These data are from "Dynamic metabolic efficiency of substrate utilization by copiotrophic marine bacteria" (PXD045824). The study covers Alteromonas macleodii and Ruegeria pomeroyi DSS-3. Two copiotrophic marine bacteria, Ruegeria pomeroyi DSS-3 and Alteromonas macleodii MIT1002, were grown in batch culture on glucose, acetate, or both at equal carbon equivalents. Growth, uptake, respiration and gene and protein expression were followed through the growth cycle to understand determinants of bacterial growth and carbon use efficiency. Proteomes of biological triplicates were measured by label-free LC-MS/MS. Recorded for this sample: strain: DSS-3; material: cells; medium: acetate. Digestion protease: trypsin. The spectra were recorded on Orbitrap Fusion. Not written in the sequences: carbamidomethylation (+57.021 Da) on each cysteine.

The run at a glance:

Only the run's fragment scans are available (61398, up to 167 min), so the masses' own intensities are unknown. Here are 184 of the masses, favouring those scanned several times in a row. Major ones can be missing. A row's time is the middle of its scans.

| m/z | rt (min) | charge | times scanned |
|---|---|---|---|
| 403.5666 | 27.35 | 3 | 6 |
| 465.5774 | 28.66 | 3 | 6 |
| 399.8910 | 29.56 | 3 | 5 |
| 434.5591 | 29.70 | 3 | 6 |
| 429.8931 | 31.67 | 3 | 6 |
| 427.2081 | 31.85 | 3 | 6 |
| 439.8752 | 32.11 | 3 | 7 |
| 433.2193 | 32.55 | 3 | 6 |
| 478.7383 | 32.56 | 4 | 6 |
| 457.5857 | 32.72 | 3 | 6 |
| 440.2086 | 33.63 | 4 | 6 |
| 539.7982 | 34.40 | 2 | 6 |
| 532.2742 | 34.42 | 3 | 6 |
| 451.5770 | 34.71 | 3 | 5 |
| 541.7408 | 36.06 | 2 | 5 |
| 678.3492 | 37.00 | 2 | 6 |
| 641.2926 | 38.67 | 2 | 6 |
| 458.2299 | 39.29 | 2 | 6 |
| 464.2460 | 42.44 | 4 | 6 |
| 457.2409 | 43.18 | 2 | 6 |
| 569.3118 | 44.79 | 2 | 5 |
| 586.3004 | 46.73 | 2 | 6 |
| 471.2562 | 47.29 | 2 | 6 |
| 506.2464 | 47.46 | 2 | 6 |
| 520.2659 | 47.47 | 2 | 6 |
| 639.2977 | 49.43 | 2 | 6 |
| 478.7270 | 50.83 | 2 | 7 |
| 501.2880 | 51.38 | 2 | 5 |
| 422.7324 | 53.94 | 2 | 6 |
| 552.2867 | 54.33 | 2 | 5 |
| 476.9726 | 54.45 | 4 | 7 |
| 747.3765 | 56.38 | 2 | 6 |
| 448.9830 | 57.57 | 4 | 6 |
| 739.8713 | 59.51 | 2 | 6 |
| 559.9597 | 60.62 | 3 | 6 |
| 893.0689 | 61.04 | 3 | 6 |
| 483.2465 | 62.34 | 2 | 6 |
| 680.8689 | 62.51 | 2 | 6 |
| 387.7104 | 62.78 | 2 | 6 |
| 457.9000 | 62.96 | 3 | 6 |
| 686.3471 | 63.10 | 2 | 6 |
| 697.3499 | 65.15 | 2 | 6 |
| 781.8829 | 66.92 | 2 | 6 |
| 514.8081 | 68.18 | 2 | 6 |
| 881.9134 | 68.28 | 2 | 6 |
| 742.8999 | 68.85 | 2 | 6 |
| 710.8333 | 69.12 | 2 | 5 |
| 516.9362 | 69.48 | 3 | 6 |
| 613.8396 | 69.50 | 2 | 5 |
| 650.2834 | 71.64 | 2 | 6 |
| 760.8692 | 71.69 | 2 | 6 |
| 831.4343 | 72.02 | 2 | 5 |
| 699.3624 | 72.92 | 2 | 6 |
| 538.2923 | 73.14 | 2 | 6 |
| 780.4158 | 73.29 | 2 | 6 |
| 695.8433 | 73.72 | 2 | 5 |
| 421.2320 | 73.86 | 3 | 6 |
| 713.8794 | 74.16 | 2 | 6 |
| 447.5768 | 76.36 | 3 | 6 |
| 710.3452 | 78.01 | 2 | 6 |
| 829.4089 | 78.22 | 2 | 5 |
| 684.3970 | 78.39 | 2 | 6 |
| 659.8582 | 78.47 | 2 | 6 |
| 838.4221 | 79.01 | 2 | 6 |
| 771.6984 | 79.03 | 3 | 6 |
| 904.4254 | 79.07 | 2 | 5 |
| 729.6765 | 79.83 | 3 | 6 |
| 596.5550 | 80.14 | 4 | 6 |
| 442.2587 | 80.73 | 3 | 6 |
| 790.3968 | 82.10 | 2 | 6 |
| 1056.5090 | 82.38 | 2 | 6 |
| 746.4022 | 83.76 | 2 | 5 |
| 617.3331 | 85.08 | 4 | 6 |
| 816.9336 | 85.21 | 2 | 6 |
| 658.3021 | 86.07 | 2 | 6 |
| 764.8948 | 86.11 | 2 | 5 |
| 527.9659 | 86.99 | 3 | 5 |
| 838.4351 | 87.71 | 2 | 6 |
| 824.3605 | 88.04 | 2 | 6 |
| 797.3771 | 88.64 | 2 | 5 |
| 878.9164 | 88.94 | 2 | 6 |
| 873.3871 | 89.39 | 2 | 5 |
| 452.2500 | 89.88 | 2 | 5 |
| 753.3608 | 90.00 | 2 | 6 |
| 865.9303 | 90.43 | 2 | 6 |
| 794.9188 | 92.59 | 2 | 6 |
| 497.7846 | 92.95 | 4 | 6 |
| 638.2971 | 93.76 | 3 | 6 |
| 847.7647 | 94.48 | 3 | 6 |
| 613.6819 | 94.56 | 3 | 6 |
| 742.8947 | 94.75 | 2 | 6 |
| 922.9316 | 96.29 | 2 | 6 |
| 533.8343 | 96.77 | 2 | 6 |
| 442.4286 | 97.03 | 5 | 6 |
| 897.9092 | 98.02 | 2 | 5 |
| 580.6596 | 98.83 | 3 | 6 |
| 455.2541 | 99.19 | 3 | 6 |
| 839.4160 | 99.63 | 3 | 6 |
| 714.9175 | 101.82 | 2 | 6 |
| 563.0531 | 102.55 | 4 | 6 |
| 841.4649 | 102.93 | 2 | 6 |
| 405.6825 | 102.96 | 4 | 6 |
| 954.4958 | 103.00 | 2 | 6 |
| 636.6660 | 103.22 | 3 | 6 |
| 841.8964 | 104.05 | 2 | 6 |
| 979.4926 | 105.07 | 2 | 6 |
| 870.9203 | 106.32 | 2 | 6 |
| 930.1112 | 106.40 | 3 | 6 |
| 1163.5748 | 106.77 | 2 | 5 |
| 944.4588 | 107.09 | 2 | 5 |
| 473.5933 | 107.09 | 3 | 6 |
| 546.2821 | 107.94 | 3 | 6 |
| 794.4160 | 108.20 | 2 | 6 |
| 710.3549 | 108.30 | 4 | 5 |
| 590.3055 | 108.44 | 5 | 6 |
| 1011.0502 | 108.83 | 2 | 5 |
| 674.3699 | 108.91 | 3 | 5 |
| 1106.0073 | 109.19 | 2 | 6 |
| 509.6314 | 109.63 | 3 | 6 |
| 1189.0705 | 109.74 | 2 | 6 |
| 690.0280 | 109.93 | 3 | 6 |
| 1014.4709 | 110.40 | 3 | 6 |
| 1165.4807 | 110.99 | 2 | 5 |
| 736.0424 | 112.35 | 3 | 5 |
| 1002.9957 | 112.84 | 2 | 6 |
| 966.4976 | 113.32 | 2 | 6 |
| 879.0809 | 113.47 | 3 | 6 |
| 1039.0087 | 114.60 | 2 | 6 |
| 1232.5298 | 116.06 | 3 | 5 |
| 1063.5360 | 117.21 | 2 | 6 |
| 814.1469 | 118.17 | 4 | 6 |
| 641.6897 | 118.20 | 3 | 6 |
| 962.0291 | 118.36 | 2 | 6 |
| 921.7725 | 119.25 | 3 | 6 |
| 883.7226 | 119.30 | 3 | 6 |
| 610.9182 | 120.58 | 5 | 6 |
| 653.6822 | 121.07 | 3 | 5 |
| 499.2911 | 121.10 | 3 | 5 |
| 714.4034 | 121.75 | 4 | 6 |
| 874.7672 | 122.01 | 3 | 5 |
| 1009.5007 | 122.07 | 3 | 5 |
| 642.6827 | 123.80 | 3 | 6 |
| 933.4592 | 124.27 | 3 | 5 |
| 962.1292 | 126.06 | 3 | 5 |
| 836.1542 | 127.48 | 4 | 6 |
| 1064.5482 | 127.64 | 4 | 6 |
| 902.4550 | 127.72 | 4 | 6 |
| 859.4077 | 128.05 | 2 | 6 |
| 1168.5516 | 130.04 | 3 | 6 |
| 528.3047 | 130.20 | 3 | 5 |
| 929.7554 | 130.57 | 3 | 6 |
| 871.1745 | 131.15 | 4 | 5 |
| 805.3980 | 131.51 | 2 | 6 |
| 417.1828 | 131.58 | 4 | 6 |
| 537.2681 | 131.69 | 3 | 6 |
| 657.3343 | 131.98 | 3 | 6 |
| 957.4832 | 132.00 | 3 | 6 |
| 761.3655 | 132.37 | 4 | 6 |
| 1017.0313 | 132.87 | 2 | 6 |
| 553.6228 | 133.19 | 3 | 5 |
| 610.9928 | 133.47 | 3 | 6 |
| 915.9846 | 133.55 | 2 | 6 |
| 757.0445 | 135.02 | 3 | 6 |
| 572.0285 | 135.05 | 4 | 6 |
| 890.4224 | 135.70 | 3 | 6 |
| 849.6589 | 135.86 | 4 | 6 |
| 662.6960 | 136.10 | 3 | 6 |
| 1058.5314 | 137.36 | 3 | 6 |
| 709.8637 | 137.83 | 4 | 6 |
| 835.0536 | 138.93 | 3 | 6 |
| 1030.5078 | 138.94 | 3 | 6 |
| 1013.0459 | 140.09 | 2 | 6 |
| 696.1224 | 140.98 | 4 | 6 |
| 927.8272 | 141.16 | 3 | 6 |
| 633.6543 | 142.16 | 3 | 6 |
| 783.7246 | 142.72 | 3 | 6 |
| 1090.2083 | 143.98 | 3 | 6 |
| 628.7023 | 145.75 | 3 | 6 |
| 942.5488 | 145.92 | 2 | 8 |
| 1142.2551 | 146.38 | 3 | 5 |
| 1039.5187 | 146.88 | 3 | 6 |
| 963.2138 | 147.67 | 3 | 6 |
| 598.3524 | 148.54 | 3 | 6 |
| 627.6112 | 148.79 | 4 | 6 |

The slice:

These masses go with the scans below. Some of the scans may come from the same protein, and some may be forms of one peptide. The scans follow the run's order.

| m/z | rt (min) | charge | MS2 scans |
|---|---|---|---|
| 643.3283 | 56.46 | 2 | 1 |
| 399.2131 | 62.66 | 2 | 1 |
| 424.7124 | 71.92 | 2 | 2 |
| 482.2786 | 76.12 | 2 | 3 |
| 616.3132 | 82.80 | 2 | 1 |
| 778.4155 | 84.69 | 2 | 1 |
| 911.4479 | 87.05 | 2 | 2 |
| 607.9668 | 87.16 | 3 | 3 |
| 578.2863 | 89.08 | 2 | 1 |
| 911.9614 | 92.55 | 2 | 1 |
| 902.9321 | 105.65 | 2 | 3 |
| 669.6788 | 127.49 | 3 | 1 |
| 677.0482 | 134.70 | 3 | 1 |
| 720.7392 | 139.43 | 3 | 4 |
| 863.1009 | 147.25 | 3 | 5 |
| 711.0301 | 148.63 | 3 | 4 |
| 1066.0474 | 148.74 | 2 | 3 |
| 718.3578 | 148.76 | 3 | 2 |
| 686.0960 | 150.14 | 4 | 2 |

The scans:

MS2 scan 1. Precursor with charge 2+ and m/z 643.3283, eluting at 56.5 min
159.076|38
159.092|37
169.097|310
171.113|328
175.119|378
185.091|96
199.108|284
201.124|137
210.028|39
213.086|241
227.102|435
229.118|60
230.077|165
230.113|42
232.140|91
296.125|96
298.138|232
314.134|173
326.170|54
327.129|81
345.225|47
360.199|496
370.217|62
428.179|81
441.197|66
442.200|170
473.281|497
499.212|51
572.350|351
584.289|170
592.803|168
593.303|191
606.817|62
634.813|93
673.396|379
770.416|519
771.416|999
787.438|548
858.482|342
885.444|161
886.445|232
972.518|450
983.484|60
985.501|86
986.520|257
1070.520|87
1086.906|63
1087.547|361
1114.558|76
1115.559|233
Putative peptide: TPDNANTVLGAGR
Confidence: near certain
Competing matches: none close
Protein: Oxidoreductase, FMN-binding/pyridine nucleotide-disulfide oxidoreductase (SPO0164, Q5LWV7)
Fragment matches: a2 at 171.113, y1 at 175.119, int. PD-CO at 185.091, b2 at 199.108, int. TV at 201.124, int. PD at 213.086, int. DN at 230.077, y2 at 232.140, b3-H2O at 296.125, b3 at 314.134, int. PDN at 327.129, y4 at 360.199, b4 at 428.179, y5 at 473.281, b5 at 499.212, y6 at 572.350, y12-NH3 2+ at 584.289, y12 2+ at 592.803, y12 2+ iso1 at 593.303, parent-NH3 2+ at 634.813, y7 at 673.396, y8-NH3 at 770.416, y8 at 787.438, y9 at 858.482, y10 at 972.518, b10 at 983.484, y11-NH3 at 1070.520, y11 at 1087.547

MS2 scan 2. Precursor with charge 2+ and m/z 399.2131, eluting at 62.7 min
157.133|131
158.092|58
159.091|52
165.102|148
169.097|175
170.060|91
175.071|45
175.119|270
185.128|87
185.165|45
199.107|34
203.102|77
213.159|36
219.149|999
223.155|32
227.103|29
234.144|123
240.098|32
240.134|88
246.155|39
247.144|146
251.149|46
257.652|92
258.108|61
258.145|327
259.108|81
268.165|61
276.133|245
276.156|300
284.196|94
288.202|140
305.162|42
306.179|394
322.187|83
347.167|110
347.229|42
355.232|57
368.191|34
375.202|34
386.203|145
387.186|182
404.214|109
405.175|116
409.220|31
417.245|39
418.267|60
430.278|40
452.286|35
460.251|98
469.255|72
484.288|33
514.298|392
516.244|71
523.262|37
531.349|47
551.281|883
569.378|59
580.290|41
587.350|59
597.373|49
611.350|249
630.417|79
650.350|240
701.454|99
Putative peptide: FVAGFEK
Confidence: toss-up
Competing matches: none close
Protein: Methyladenine glycosylase family protein (BFV95_3716, A0A1E7D969, Alteromonas macleodii), if the peptide is right
Fragment matches: a2 at 219.149, b2 at 247.144, y2-H2O at 258.145, int. AGF at 276.133, y2 at 276.156, b4 at 375.202, int. AGFE at 405.175, y5 at 551.281, y6 at 650.350

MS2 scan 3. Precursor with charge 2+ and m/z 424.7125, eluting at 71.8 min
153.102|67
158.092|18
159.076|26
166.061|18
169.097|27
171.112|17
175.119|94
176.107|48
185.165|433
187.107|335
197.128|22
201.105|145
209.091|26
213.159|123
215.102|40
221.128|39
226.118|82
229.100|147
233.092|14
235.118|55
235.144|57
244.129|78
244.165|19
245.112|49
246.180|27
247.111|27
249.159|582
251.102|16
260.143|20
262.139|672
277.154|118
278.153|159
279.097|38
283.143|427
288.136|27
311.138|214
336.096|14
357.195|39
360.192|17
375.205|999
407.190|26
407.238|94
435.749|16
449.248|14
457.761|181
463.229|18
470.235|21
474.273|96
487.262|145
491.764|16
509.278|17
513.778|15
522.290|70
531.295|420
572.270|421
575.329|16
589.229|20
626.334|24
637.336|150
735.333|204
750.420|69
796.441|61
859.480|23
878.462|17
Putative peptide: no confident match

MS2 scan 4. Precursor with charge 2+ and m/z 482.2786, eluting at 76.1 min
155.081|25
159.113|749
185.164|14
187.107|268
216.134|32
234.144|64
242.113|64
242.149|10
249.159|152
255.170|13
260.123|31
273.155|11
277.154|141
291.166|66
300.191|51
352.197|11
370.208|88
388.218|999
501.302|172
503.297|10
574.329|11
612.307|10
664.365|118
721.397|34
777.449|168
Putative peptide: SVLYIPGSK
Confidence: near certain
Competing matches: none close
Protein: Citrate lyase, beta subunit (citE, Q5LXD8)
Fragment matches: int. PG at 155.081, a2 at 159.113, b2 at 187.107, y2-H2O at 216.134, y2 at 234.144, int. PGS at 242.113, y5-H2O 2+ at 242.149, int. LY-CO at 249.159, y3-H2O at 273.155, int. LY at 277.154, y3 at 291.166, b3 at 300.191, y4-H2O at 370.208, y4 at 388.218, y5 at 501.302, y6 at 664.365, y7 at 777.449

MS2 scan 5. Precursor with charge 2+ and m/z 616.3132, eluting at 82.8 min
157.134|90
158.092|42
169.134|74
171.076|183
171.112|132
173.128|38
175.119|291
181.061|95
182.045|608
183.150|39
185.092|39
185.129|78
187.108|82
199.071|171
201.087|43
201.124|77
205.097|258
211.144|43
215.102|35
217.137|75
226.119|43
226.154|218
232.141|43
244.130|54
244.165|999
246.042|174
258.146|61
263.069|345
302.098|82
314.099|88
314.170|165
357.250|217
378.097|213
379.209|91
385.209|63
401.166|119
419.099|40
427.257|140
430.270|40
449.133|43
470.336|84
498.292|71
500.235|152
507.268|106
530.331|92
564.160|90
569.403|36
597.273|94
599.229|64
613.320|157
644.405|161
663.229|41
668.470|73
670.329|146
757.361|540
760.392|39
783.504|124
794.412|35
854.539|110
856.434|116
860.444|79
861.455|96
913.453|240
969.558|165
Putative peptide: DM[Oxidation]DADVVLLPK
Confidence: near certain
Competing matches: none close
Protein: Citrate lyase, beta subunit (citE, Q5LXD8)
Fragment matches: b2-CH4SO at 199.071, y2-H2O at 226.154, y2 at 244.165, b2 at 263.069, int. DAD at 302.098, b3-CH4SO at 314.099, int. DVV at 314.170, y3 at 357.250, b3 at 378.097, int. ADVV at 385.209, int. DADV at 401.166, int. DVVL at 427.257, b4 at 449.133, y4 at 470.336, b5 at 564.160, y5 at 569.403, b6-CH4SO at 599.229, b6 at 663.229, y6 at 668.470, y7 at 783.504, y8 at 854.539, y9 at 969.558

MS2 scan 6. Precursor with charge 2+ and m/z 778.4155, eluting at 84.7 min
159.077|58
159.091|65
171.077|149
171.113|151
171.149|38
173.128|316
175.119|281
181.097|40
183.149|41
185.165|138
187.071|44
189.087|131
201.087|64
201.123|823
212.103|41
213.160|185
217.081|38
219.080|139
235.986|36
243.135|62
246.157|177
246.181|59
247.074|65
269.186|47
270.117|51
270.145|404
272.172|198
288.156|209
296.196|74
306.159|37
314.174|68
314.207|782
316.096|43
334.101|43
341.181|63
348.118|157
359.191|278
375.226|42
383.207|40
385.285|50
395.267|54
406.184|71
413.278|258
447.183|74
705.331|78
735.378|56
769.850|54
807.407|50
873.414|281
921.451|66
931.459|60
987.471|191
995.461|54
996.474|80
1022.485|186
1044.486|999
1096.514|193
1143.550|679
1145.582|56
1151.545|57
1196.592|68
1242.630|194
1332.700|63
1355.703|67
Putative peptide: TVLVVGGGPAGLECAR
Confidence: near certain
Competing matches: none close
Protein: Oxidoreductase, FMN-binding/pyridine nucleotide-disulfide oxidoreductase (SPO0164, Q5LWV7)
Fragment matches: int. GL at 171.113, a2 at 173.128, y1 at 175.119, int. VL-CO at 185.165, b2 at 201.123, int. GGP at 212.103, int. VL at 213.160, int. LE at 243.135, y2 at 246.157, b3-H2O at 296.196, b3 at 314.207, b4-H2O at 395.267, y3 at 406.184, b4 at 413.278, y6 at 705.331, y8 at 873.414, y10 at 987.471, y11 at 1044.486, y12 at 1143.550, y13 at 1242.630, y14 at 1355.703
Probable second peptide in the scan: STVAVTDATFDAEVK (2+), giving b2 at 189.087, y2 at 246.181, b3 at 288.156, b4 at 359.191, y3 at 375.226, y9 at 995.461, y10 at 1096.514

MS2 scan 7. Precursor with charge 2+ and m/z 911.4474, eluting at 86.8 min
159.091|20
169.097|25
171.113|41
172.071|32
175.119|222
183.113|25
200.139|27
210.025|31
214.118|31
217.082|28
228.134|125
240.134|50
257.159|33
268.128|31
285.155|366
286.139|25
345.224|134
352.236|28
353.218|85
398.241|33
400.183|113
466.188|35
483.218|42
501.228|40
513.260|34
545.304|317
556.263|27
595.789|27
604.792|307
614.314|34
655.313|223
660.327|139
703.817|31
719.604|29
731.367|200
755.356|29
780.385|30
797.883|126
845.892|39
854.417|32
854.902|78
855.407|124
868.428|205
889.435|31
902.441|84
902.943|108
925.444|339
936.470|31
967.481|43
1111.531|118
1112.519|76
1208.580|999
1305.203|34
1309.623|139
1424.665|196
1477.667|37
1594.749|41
Putative peptide: INGLDTPWGHADAEAVR
Confidence: near certain
Competing matches: none close
Protein: Citrate lyase, beta subunit (citE, Q5LXD8)
Fragment matches: imm. W at 159.091, int. GL at 171.113, int. NG at 172.071, y1 at 175.119, a2 at 200.139, int. DT at 217.082, b2 at 228.134, a3 at 257.159, b3-NH3 at 268.128, b3 at 285.155, int. GLD at 286.139, y3 at 345.224, b4 at 398.241, int. NGLD at 400.183, b5 at 513.260, y5 at 545.304, y10 2+ at 556.263, y11-H2O 2+ at 595.789, y11 2+ at 604.792, b6 at 614.314, y12 2+ at 655.313, y6 at 660.327, y13-H2O 2+ at 703.817, y7 at 731.367, y15 2+ at 797.883, y16-H2O 2+ at 845.892, y16 2+ at 854.902, y16 2+ iso1 at 855.407, y8 at 868.428, parent-H2O 2+ at 902.441, parent-NH3 2+ at 902.943, y9 at 925.444, y10 at 1111.531, y11 at 1208.580, y12 at 1309.623, y13 at 1424.665, b14 at 1477.667, y15 at 1594.749

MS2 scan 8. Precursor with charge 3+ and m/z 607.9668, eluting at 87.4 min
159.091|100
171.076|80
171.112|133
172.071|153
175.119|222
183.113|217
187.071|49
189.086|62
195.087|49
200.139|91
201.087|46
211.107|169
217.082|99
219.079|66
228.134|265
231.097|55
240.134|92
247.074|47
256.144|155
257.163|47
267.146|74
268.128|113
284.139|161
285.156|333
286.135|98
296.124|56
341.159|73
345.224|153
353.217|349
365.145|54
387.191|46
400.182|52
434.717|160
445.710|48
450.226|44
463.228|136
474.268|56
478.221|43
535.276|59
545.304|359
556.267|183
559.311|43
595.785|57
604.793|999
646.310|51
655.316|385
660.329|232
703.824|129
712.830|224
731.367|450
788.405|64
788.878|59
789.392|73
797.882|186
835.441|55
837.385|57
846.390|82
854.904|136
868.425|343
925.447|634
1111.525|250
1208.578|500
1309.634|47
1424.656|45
The same neutral mass as scan 7, at another charge. Recurring here: that scan's y10 2+, y11, y11 2+, y12, y12 2+, y13, y15 2+ and y16 2+.
Putative peptide: INGLDTPWGHADAEAVR
Confidence: near certain
Competing matches: none close
Protein: Citrate lyase, beta subunit (citE, Q5LXD8)
Fragment matches: imm. W at 159.091, int. GL at 171.112, int. NG at 172.071, y1 at 175.119, int. AD at 187.071, int. DT-CO at 189.086, int. GH at 195.087, a2 at 200.139, int. AE at 201.087, b2-NH3 at 211.107, int. DT at 217.082, b2 at 228.134, int. PW-CO at 256.144, a3 at 257.163, b3-H2O at 267.146, b3-NH3 at 268.128, int. PW at 284.139, b3 at 285.156, int. PWG at 341.159, y3 at 345.224, int. NGLD at 400.182, y8 2+ at 434.717, y9 2+ at 463.228, y4 at 474.268, int. PWGH at 478.221, y5 at 545.304, y10 2+ at 556.267, y11-H2O 2+ at 595.785, y11 2+ at 604.793, y12-H2O 2+ at 646.310, y12 2+ at 655.316, y6 at 660.329, y13-H2O 2+ at 703.824, y13 2+ at 712.830, y7 at 731.367, y15-H2O 2+ at 788.878, y15 2+ at 797.882, y16-NH3 2+ at 846.390, y16 2+ at 854.904, y8 at 868.425, y9 at 925.447, y10 at 1111.525, y11 at 1208.578, y12 at 1309.634, y13 at 1424.656

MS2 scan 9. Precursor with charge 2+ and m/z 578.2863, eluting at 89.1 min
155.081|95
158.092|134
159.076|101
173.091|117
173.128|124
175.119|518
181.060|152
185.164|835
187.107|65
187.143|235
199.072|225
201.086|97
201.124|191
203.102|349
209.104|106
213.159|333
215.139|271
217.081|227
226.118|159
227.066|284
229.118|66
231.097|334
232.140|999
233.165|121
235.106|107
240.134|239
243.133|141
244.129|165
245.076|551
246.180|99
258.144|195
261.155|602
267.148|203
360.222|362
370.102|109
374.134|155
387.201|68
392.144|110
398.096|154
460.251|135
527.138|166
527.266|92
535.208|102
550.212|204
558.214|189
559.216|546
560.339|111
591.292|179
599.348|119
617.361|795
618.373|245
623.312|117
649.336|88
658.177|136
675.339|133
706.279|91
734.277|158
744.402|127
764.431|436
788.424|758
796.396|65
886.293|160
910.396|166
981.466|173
Putative peptide: EDFFGTVVNK
Confidence: near certain
Competing matches: none close
Protein: Adenylate/guanylate cyclase (SPO2977, Q5LP73)
Fragment matches: a2 at 217.081, b2-H2O at 227.066, int. GTV-H2O at 240.134, y2-NH3 at 244.129, b2 at 245.076, int. GTV at 258.144, y2 at 261.155, y3 at 360.222, b3-H2O at 374.134, b3 at 392.144, y5 at 560.339, y6-H2O at 599.348, y6 at 617.361, y7 at 764.431

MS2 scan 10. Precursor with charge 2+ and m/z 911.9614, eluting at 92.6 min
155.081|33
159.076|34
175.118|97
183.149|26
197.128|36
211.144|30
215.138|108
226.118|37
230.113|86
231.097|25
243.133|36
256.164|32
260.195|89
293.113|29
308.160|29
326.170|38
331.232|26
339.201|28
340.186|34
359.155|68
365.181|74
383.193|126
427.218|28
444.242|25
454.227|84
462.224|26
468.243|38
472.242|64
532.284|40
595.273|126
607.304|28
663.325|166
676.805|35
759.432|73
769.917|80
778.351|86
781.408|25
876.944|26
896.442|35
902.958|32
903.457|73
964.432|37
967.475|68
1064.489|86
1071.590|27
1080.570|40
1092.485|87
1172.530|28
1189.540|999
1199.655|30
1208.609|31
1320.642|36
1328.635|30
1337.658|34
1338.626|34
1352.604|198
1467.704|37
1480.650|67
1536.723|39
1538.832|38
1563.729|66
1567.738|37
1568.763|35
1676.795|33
Putative peptide: no peptide assigned
Part of the spectrum fits: ELTGAYPGAWDMGTAQR (2+), giving y1 at 175.118, b2 at 243.133, b5 at 472.242, y5 at 532.284, y6 at 663.325, y7 at 778.351, y8 at 964.432, y10 at 1092.485, y11 at 1189.540, y12 at 1352.604

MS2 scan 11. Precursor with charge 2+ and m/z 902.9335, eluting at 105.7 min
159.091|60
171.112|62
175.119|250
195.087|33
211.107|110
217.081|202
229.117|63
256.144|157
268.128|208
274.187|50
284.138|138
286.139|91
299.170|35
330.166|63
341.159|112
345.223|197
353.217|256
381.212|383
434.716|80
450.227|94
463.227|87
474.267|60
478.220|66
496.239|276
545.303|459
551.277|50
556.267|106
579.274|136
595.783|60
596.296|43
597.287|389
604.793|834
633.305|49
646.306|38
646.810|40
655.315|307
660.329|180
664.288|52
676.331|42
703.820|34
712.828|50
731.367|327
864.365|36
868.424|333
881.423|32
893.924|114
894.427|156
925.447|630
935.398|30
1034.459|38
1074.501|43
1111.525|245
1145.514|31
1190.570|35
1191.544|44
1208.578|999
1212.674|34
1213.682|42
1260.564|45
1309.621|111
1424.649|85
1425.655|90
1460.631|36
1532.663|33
Relative to scan 8, this peptide measures about 17.03 Da lighter. Recurring here: that scan's y10, y10 2+, y11, y11 2+, y12, y12 2+, y13 and y13 2+. Shifted by that mass: scan 8's b2 to 211.107, b3 to 268.128.
Putative peptide: IN[Ammonia-loss]GLDTPWGHADAEAVR
Confidence: likely
Competing matches: none close
Protein: Citrate lyase, beta subunit (citE, Q5LXD8), if the peptide is right
Fragment matches: imm. W at 159.091, int. GL at 171.112, y1 at 175.119, int. GH at 195.087, b2 at 211.107, int. DT at 217.081, int. LD at 229.117, int. PW-CO at 256.144, b3 at 268.128, y2 at 274.187, int. PW at 284.138, int. GLD at 286.139, int. LDT at 330.166, int. PWG at 341.159, y3 at 345.223, a4 at 353.217, b4 at 381.212, y8 2+ at 434.716, y9 2+ at 463.227, y4 at 474.267, int. PWGH at 478.220, b5 at 496.239, y5 at 545.303, y10 2+ at 556.267, b6-H2O at 579.274, y11-H2O 2+ at 595.783, b6 at 597.287, y11 2+ at 604.793, y12-H2O 2+ at 646.306, y12-NH3 2+ at 646.810, y12 2+ at 655.315, y6 at 660.329, b7-H2O at 676.331, y13-H2O 2+ at 703.820, y13 2+ at 712.828, y7 at 731.367, y8 at 868.424, parent-H2O 2+ at 893.924, parent-NH3 2+ at 894.427, y9 at 925.447, b10 at 1074.501, y10 at 1111.525, y11-H2O at 1190.570, y11-NH3 at 1191.544, y11 at 1208.578, b12 at 1260.564, y12 at 1309.621, y13 at 1424.649, y13 iso1 at 1425.655, b14 at 1460.631

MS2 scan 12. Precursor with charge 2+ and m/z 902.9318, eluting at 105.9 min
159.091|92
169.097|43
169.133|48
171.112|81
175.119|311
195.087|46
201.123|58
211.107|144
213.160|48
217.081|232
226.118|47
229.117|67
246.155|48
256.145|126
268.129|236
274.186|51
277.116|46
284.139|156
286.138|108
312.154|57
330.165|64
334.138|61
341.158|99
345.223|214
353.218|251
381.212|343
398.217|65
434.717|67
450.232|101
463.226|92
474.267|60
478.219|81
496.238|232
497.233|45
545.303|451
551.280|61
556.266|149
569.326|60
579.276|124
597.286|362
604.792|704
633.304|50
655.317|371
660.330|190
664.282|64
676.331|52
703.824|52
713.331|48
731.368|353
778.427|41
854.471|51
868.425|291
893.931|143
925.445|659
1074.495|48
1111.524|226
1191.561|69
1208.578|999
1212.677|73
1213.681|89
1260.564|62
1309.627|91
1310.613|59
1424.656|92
Compared with scan 8, the neutral mass is about 17.03 Da lighter. Shared peaks include scan 8's y9 2+, y10, y10 2+, y11, y11 2+, y12, y12 2+ and y13. Moved by the same mass: that scan's b2 to 211.107, b3 to 268.129.
Putative peptide: IN[Ammonia-loss]GLDTPWGHADAEAVR
Confidence: likely
Competing matches: none close
Protein: Citrate lyase, beta subunit (citE, Q5LXD8), if the peptide is right
Fragment matches: imm. W at 159.091, int. GL at 171.112, y1 at 175.119, int. GH at 195.087, int. LD-CO at 201.123, b2 at 211.107, int. DT at 217.081, int. LD at 229.117, int. PW-CO at 256.145, b3 at 268.129, y2 at 274.186, int. PW at 284.139, int. GLD at 286.138, int. LDT-H2O at 312.154, int. LDT at 330.165, int. PWG at 341.158, y3 at 345.223, a4 at 353.218, b4 at 381.212, y8 2+ at 434.717, y9 2+ at 463.226, y4 at 474.267, int. PWGH at 478.219, b5 at 496.238, y5 at 545.303, y10 2+ at 556.266, b6-H2O at 579.276, b6 at 597.286, y11 2+ at 604.792, y12 2+ at 655.317, y6 at 660.330, int. PWGHAD at 664.282, b7-H2O at 676.331, y13-H2O 2+ at 703.824, y7 at 731.368, y8 at 868.425, parent-H2O 2+ at 893.931, y9 at 925.445, b10 at 1074.495, y10 at 1111.524, y11-NH3 at 1191.561, y11 at 1208.578, b12 at 1260.564, y12 at 1309.627, y13 at 1424.656

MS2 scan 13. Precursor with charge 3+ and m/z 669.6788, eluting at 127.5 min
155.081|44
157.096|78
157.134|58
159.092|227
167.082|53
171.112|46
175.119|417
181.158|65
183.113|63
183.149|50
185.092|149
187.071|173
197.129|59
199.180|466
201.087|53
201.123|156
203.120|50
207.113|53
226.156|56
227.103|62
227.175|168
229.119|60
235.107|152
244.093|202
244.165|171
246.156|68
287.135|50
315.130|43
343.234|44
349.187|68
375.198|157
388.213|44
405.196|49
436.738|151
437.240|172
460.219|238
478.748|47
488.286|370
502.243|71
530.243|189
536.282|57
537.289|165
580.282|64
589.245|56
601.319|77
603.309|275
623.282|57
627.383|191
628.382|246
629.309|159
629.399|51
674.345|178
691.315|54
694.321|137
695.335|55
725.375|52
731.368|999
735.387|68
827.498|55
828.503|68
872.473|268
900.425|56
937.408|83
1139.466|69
Putative peptide: LLPSFQYAENLGADLAER
Confidence: very likely
Competing matches: none close
Protein: Oxidoreductase, FMN-binding/pyridine nucleotide-disulfide oxidoreductase (SPO0164, Q5LWV7)
Fragment matches: y1 at 175.119, a2 at 199.180, b2 at 227.175, int. GAD at 244.093, y2-NH3 at 287.135, int. AEN at 315.130, y3 at 375.198, int. PSFQ at 460.219, y4 at 488.286, y5 at 603.309, int. PSFQY at 623.282, y6 at 674.345, int. PSFQYA at 694.321, y7 at 731.368

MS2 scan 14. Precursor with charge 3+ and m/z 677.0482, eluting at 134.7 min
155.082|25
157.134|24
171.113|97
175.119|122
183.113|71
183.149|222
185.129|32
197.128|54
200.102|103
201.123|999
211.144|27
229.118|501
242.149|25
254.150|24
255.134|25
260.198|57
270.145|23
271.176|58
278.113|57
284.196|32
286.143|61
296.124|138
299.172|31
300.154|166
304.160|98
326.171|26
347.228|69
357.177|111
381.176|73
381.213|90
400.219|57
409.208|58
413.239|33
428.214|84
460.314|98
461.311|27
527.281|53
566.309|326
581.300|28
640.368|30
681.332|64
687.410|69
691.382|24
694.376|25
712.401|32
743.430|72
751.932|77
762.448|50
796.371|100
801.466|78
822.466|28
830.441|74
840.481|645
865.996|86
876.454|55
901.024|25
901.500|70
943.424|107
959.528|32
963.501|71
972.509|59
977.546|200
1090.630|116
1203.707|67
Putative peptide: DLAGAVEGLIIHPPADISLK
Confidence: near certain
Competing matches: none close
Protein: Adenylate/guanylate cyclase (SPO2977, Q5LP73)
Fragment matches: int. LA-CO at 157.134, int. AV at 171.113, int. LA at 185.129, int. AGA at 200.102, a2 at 201.123, b2 at 229.118, int. LAG at 242.149, y2 at 260.198, int. GLI at 284.196, int. AGAV at 299.172, b3 at 300.154, y3 at 347.228, b4 at 357.177, int. PPAD at 381.176, a5 at 400.219, int. EGLI at 413.239, b5 at 428.214, y4 at 460.314, b6 at 527.281, y13 2+ at 687.410, y7 at 743.430, y14 2+ at 751.932, y15 2+ at 801.466, y8-H2O at 822.466, y8 at 840.481, y18 2+ at 901.024, y9-H2O at 959.528, y9 at 977.546, y10 at 1090.630, y11 at 1203.707

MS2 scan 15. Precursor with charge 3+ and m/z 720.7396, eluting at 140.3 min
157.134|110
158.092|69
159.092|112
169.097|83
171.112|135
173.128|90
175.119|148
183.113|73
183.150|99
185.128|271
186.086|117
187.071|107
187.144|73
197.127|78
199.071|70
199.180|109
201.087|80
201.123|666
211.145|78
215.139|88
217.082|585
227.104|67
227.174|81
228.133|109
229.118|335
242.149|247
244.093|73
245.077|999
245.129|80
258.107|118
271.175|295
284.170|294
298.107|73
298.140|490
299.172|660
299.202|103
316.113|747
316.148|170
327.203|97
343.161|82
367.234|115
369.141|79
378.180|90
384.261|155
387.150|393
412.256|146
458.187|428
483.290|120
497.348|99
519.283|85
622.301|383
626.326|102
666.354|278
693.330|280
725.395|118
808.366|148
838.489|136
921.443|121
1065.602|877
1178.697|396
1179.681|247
Putative peptide: not identified

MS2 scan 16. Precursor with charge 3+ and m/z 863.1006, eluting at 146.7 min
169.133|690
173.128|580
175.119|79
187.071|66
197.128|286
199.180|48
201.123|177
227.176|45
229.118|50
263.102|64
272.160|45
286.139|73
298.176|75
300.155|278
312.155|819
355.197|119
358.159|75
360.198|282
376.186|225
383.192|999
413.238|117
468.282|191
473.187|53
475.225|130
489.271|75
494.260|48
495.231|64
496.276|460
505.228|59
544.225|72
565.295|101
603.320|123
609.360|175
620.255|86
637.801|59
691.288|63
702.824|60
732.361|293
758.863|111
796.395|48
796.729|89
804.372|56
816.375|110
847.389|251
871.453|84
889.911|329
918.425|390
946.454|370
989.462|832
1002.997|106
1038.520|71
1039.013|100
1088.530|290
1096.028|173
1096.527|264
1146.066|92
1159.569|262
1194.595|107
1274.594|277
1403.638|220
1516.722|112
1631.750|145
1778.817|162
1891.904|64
Putative peptide: SLPVDAIIFDLEDAVAADEKDNAR
Confidence: near certain
Competing matches: none close
Protein: Citrate lyase, beta subunit (citE, Q5LXD8)
Fragment matches: int. PV-CO at 169.133, a2 at 173.128, y1 at 175.119, int. DA at 187.071, int. PV at 197.128, int. II-CO at 199.180, b2 at 201.123, int. II at 227.176, int. DL at 229.118, int. FD at 263.102, int. VDA at 286.139, b3 at 298.176, int. DAI at 300.155, int. PVD at 312.155, int. DLE at 358.159, y3 at 360.198, int. IFD at 376.186, int. PVDA at 383.192, int. DAII at 413.238, int. DLED at 473.187, y4 at 475.225, int. IIFD at 489.271, b5-H2O at 494.260, y9 2+ at 495.231, int. PVDAI at 496.276, int. FDLE at 505.228, b6-H2O at 565.295, y5 at 603.320, int. PVDAII at 609.360, y12 2+ at 637.801, y6 at 732.361, y14 2+ at 758.863, y22 3+ at 796.395, y22 3+ iso1 at 796.729, y15 2+ at 816.375, y7 at 847.389, y16 2+ at 889.911, y8 at 918.425, y17 2+ at 946.454, y9 at 989.462, y18 2+ at 1002.997, y19 2+ at 1038.520, y19 2+ iso1 at 1039.013, y10 at 1088.530, y20 2+ at 1096.028, y20 2+ iso1 at 1096.527, y11 at 1159.569, y12 at 1274.594, y13 at 1403.638, y14 at 1516.722, y15 at 1631.750, y16 at 1778.817, y17 at 1891.904

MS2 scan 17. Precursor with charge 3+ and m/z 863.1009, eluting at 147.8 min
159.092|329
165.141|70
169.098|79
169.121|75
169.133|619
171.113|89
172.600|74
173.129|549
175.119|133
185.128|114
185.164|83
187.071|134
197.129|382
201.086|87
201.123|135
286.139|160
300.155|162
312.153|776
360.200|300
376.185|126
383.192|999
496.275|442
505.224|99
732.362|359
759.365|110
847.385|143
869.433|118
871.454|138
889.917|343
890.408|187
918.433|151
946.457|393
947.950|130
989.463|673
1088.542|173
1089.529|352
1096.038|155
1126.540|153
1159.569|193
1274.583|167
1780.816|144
Same precursor as scan 16. Shared peaks include that scan's y8, y9, y10, y11, y12, y16 2+, y17 2+ and y20 2+.
Putative peptide: SLPVDAIIFDLEDAVAADEKDNAR
Confidence: near certain
Competing matches: none close
Protein: Citrate lyase, beta subunit (citE, Q5LXD8)
Fragment matches: a2 at 173.129, y1 at 175.119, b2 at 201.123, int. VDA at 286.139, int. DAI at 300.155, int. PVD at 312.153, y3 at 360.200, int. IFD at 376.185, int. PVDA at 383.192, int. PVDAI at 496.275, y6 at 732.362, y7 at 847.385, y16 2+ at 889.917, y8 at 918.433, y17 2+ at 946.457, y9 at 989.463, y10 at 1088.542, y20 2+ at 1096.038, y11 at 1159.569, y12 at 1274.583

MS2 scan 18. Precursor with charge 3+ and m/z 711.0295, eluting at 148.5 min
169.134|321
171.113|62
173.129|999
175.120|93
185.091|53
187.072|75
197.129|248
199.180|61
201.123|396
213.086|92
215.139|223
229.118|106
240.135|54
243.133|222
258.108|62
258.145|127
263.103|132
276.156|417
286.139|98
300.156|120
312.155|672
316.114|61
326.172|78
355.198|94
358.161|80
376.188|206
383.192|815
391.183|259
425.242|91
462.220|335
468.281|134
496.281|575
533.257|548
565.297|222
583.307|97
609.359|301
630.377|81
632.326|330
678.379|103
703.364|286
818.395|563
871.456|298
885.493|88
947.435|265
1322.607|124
Relative to scan 16, this peptide measures about 456.21 Da lighter. Recurring here: that scan's b2. Moved by the same mass: that scan's y6 to 276.156 (y2 here), y7 to 391.183 (y3 here), y8 to 462.220 (y4 here), y9 to 533.257 (y5 here), y10 to 632.326 (y6 here).
Putative peptide: SLPVDAIIFDLEDAVAADEK
Confidence: near certain
Competing matches: none close
Protein: Citrate lyase, beta subunit (citE, Q5LXD8)
Fragment matches: int. PV-CO at 169.134, int. AV at 171.113, a2 at 173.129, int. DA at 187.072, int. PV at 197.129, b2 at 201.123, int. LE-CO at 215.139, int. DL at 229.118, int. LE at 243.133, int. AAD at 258.108, y2-H2O at 258.145, int. FD at 263.103, y2 at 276.156, int. VDA at 286.139, int. DAI at 300.156, int. PVD at 312.155, int. EDA at 316.114, int. DLE at 358.161, int. IFD at 376.188, int. PVDA at 383.192, y3 at 391.183, int. LPVD at 425.242, y4 at 462.220, y5 at 533.257, b6-H2O at 565.297, b6 at 583.307, int. PVDAII at 609.359, y6 at 632.326, b7-H2O at 678.379, y7 at 703.364, y8 at 818.395, y9 at 947.435, y12 at 1322.607

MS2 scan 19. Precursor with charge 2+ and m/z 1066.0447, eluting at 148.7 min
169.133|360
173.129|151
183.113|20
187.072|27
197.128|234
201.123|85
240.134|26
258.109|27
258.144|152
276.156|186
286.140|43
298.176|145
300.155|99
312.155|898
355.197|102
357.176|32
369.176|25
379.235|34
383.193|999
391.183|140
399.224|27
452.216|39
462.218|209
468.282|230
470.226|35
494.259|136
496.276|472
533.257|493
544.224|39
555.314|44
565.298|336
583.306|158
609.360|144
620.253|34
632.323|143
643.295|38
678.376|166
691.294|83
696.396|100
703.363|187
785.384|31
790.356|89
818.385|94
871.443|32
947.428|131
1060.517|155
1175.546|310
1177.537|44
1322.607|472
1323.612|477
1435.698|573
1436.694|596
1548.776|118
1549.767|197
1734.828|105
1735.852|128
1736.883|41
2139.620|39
Same neutral mass as scan 18, in a different charge state and at about the same time. Shared peaks include that scan's y3, y4, y5, y6, y7, y8, y9 and y12.
Putative peptide: SLPVDAIIFDLEDAVAADEK
Confidence: near certain
Competing matches: none close
Protein: Citrate lyase, beta subunit (citE, Q5LXD8)
Fragment matches: int. PV-CO at 169.133, a2 at 173.129, b2-H2O at 183.113, int. DA at 187.072, int. PV at 197.128, b2 at 201.123, int. AAD at 258.109, y2-H2O at 258.144, y2 at 276.156, int. VDA at 286.140, b3 at 298.176, int. DAI at 300.155, int. PVD at 312.155, int. DAVA at 357.176, b4-H2O at 379.235, int. PVDA at 383.193, y3 at 391.183, int. VDAI at 399.224, y4 at 462.218, b5-H2O at 494.259, int. PVDAI at 496.276, y5 at 533.257, a6 at 555.314, b6-H2O at 565.298, b6 at 583.306, int. PVDAII at 609.360, y6 at 632.323, b7-H2O at 678.376, b7 at 696.396, y7 at 703.363, y8 at 818.385, y9 at 947.428, y10 at 1060.517, y11 at 1175.546, y12 at 1322.607, y12 iso1 at 1323.612, y13 at 1435.698, y13 iso1 at 1436.694, y14 at 1548.776, y14 iso1 at 1549.767, y16 at 1734.828

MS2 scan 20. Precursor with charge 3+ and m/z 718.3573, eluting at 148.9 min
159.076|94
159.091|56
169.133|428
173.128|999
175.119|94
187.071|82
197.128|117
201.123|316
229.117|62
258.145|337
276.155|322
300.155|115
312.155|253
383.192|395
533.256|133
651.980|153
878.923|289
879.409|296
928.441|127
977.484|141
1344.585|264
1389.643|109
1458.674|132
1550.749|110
Putative peptide: SLPVDAIIFDLEDAVAADEK with a sodium ion in place of a proton (+21.982 Da); the site is not settled
Confidence: toss-up
Competing matches: none close
Protein: Citrate lyase, beta subunit (citE, Q5LXD8), if the peptide is right
Fragment matches: int. DA-CO at 159.076, int. PV-CO at 169.133, a2 at 173.128, int. DA at 187.071, int. PV at 197.128, b2 at 201.123, y2-H2O at 258.145, y2 at 276.155, int. DAI at 300.155, int. PVD at 312.155, int. PVDA at 383.192, y5 at 533.256, y16 2+ at 878.923, y17 2+ at 928.441, y12 at 1344.585

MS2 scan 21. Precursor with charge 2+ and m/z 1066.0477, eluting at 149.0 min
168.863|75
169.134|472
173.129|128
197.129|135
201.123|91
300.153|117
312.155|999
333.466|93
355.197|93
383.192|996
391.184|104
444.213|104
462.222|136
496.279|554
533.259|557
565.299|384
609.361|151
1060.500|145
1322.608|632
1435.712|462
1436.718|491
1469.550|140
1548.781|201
Same precursor as scan 19 and at about the same time. The peaks in common include that scan's b2, y3, y4, y5, y12, y13 and y14.
Putative peptide: SLPVDAIIFDLEDAVAADEK
Confidence: very likely
Competing matches: none close
Protein: Citrate lyase, beta subunit (citE, Q5LXD8)
Fragment matches: int. PV-CO at 169.134, a2 at 173.129, int. PV at 197.129, b2 at 201.123, int. DAI at 300.153, int. PVD at 312.155, int. PVDA at 383.192, y3 at 391.184, y4-H2O at 444.213, y4 at 462.222, int. PVDAI at 496.279, y5 at 533.259, b6-H2O at 565.299, int. PVDAII at 609.361, y12 at 1322.608, y13 at 1435.712, y13 iso1 at 1436.718, y14 at 1548.781

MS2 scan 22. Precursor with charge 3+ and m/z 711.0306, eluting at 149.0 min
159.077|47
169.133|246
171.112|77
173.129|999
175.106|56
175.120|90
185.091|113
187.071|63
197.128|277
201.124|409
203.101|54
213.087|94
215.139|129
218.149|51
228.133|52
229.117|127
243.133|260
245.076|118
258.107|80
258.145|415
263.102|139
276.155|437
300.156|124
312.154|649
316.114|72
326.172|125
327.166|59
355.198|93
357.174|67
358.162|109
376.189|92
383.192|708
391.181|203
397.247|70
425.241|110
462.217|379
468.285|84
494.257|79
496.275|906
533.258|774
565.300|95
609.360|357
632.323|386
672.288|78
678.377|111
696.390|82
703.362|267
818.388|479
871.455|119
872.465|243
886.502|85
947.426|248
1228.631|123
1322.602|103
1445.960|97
Same precursor as scan 18. Recurring here: that scan's y3, y4, y5, y6, y7, y8, y9 and y12.
Putative peptide: SLPVDAIIFDLEDAVAADEK
Confidence: near certain
Competing matches: none close
Protein: Citrate lyase, beta subunit (citE, Q5LXD8)
Fragment matches: int. DA-CO at 159.077, int. PV-CO at 169.133, int. AV at 171.112, a2 at 173.129, int. DA at 187.071, int. PV at 197.128, b2 at 201.124, int. LE-CO at 215.139, int. DL at 229.117, int. LE at 243.133, int. ED at 245.076, int. AAD at 258.107, y2-H2O at 258.145, int. FD at 263.102, y2 at 276.155, int. DAI at 300.156, int. PVD at 312.154, int. EDA at 316.114, int. DAVA at 357.174, int. DLE at 358.162, int. PVDA at 383.192, y3 at 391.181, b4 at 397.247, int. LPVD at 425.241, y4 at 462.217, b5-H2O at 494.257, int. PVDAI at 496.275, y5 at 533.258, b6-H2O at 565.300, int. PVDAII at 609.360, y6 at 632.323, b7-H2O at 678.377, b7 at 696.390, y7 at 703.362, y8 at 818.388, y9 at 947.426, y12 at 1322.602

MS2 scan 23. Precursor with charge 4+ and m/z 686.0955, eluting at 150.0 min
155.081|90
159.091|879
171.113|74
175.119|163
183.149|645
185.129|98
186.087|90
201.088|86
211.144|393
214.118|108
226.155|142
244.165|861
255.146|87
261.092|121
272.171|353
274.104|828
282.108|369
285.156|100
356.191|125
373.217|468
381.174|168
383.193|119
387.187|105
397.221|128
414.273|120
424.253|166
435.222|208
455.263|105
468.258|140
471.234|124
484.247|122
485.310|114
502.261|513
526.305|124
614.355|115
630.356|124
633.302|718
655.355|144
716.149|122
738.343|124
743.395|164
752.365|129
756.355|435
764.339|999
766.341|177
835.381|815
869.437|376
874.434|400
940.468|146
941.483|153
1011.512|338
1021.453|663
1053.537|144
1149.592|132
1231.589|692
Putative peptide: VGGAADVDALAAITGDLPIWAMMETPR
Confidence: near certain
Competing matches: none close
Protein: Citrate lyase, beta subunit (citE, Q5LXD8)
Fragment matches: imm. W at 159.091, y1 at 175.119, int. LP-CO at 183.149, int. AL at 185.129, int. GGA at 186.087, int. LP at 211.144, b3 at 214.118, y2-NH3 at 255.146, int. ME at 261.092, y2 at 272.171, int. TGD at 274.104, b4 at 285.156, b5 at 356.191, y3 at 373.217, int. GDLP at 383.193, int. ITGD at 387.187, int. PIW at 397.221, int. PIWA at 468.258, y4-H2O at 484.247, y4 at 502.261, y5 at 633.302, b9-H2O at 738.343, b9 at 756.355, y6 at 764.339, y7 at 835.381, b10 at 869.437, b11 at 940.468, b12 at 1011.512, y8 at 1021.453, y10 at 1231.589

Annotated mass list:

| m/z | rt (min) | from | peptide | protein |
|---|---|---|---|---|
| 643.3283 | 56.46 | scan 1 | TPDNANTVLGAGR | Oxidoreductase, FMN-binding/pyridine nucleotide-disulfide oxidoreductase (Q5LWV7) |
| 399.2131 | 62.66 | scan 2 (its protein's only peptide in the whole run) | FVAGFEK (only a guess) | Methyladenine glycosylase family protein (A0A1E7D969), if the peptide is right (rests on one peptide) |
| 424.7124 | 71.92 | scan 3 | unknown | - |
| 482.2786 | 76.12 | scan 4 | SVLYIPGSK | citE |
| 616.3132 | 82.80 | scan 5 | DM[Oxidation]DADVVLLPK | citE |
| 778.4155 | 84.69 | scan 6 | TVLVVGGGPAGLECAR | Oxidoreductase, FMN-binding/pyridine nucleotide-disulfide oxidoreductase (Q5LWV7) |
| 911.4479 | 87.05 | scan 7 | INGLDTPWGHADAEAVR | citE |
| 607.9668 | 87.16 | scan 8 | INGLDTPWGHADAEAVR | citE |
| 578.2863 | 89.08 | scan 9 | EDFFGTVVNK | Adenylate/guanylate cyclase (Q5LP73) |
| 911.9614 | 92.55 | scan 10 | unknown | - |
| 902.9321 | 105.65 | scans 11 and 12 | IN[Ammonia-loss]GLDTPWGHADAEAVR (uncertain) | citE, if the peptide is right |
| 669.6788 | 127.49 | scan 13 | LLPSFQYAENLGADLAER | Oxidoreductase, FMN-binding/pyridine nucleotide-disulfide oxidoreductase (Q5LWV7) |
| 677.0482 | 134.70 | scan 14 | DLAGAVEGLIIHPPADISLK | Adenylate/guanylate cyclase (Q5LP73) |
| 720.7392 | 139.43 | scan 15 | unknown | - |
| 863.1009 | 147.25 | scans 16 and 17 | SLPVDAIIFDLEDAVAADEKDNAR | citE |
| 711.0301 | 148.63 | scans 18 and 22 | SLPVDAIIFDLEDAVAADEK | citE |
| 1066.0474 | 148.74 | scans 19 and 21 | SLPVDAIIFDLEDAVAADEK | citE |
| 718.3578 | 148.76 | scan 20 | SLPVDAIIFDLEDAVAADEK + a sodium ion in place of a proton (+21.982 Da) (site open) (only a guess) | citE, if the peptide is right |
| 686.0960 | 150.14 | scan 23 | VGGAADVDALAAITGDLPIWAMMETPR | citE |

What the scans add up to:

- Scans 1, 6 and 13: 3 peptides of Oxidoreductase, FMN-binding/pyridine nucleotide-disulfide oxidoreductase (SPO0164, Q5LWV7). These scans cover residues 264-281, 299-311 and 386-401 of its 659 residues.
- Scans 4, 5, 7, 8, 16, 17, 18, 19, 21, 22 and 23: 6 peptides of Citrate lyase, beta subunit (citE, Q5LXD8). These scans cover residues 10-18, 27-50 and 71-125 of its 285 residues. Scans 11, 12 and 20 may belong here too.
- Scans 9 and 14: 2 peptides of Adenylate/guanylate cyclase (SPO2977, Q5LP73). These scans cover residues 265-274 and 295-314 of its 329 residues.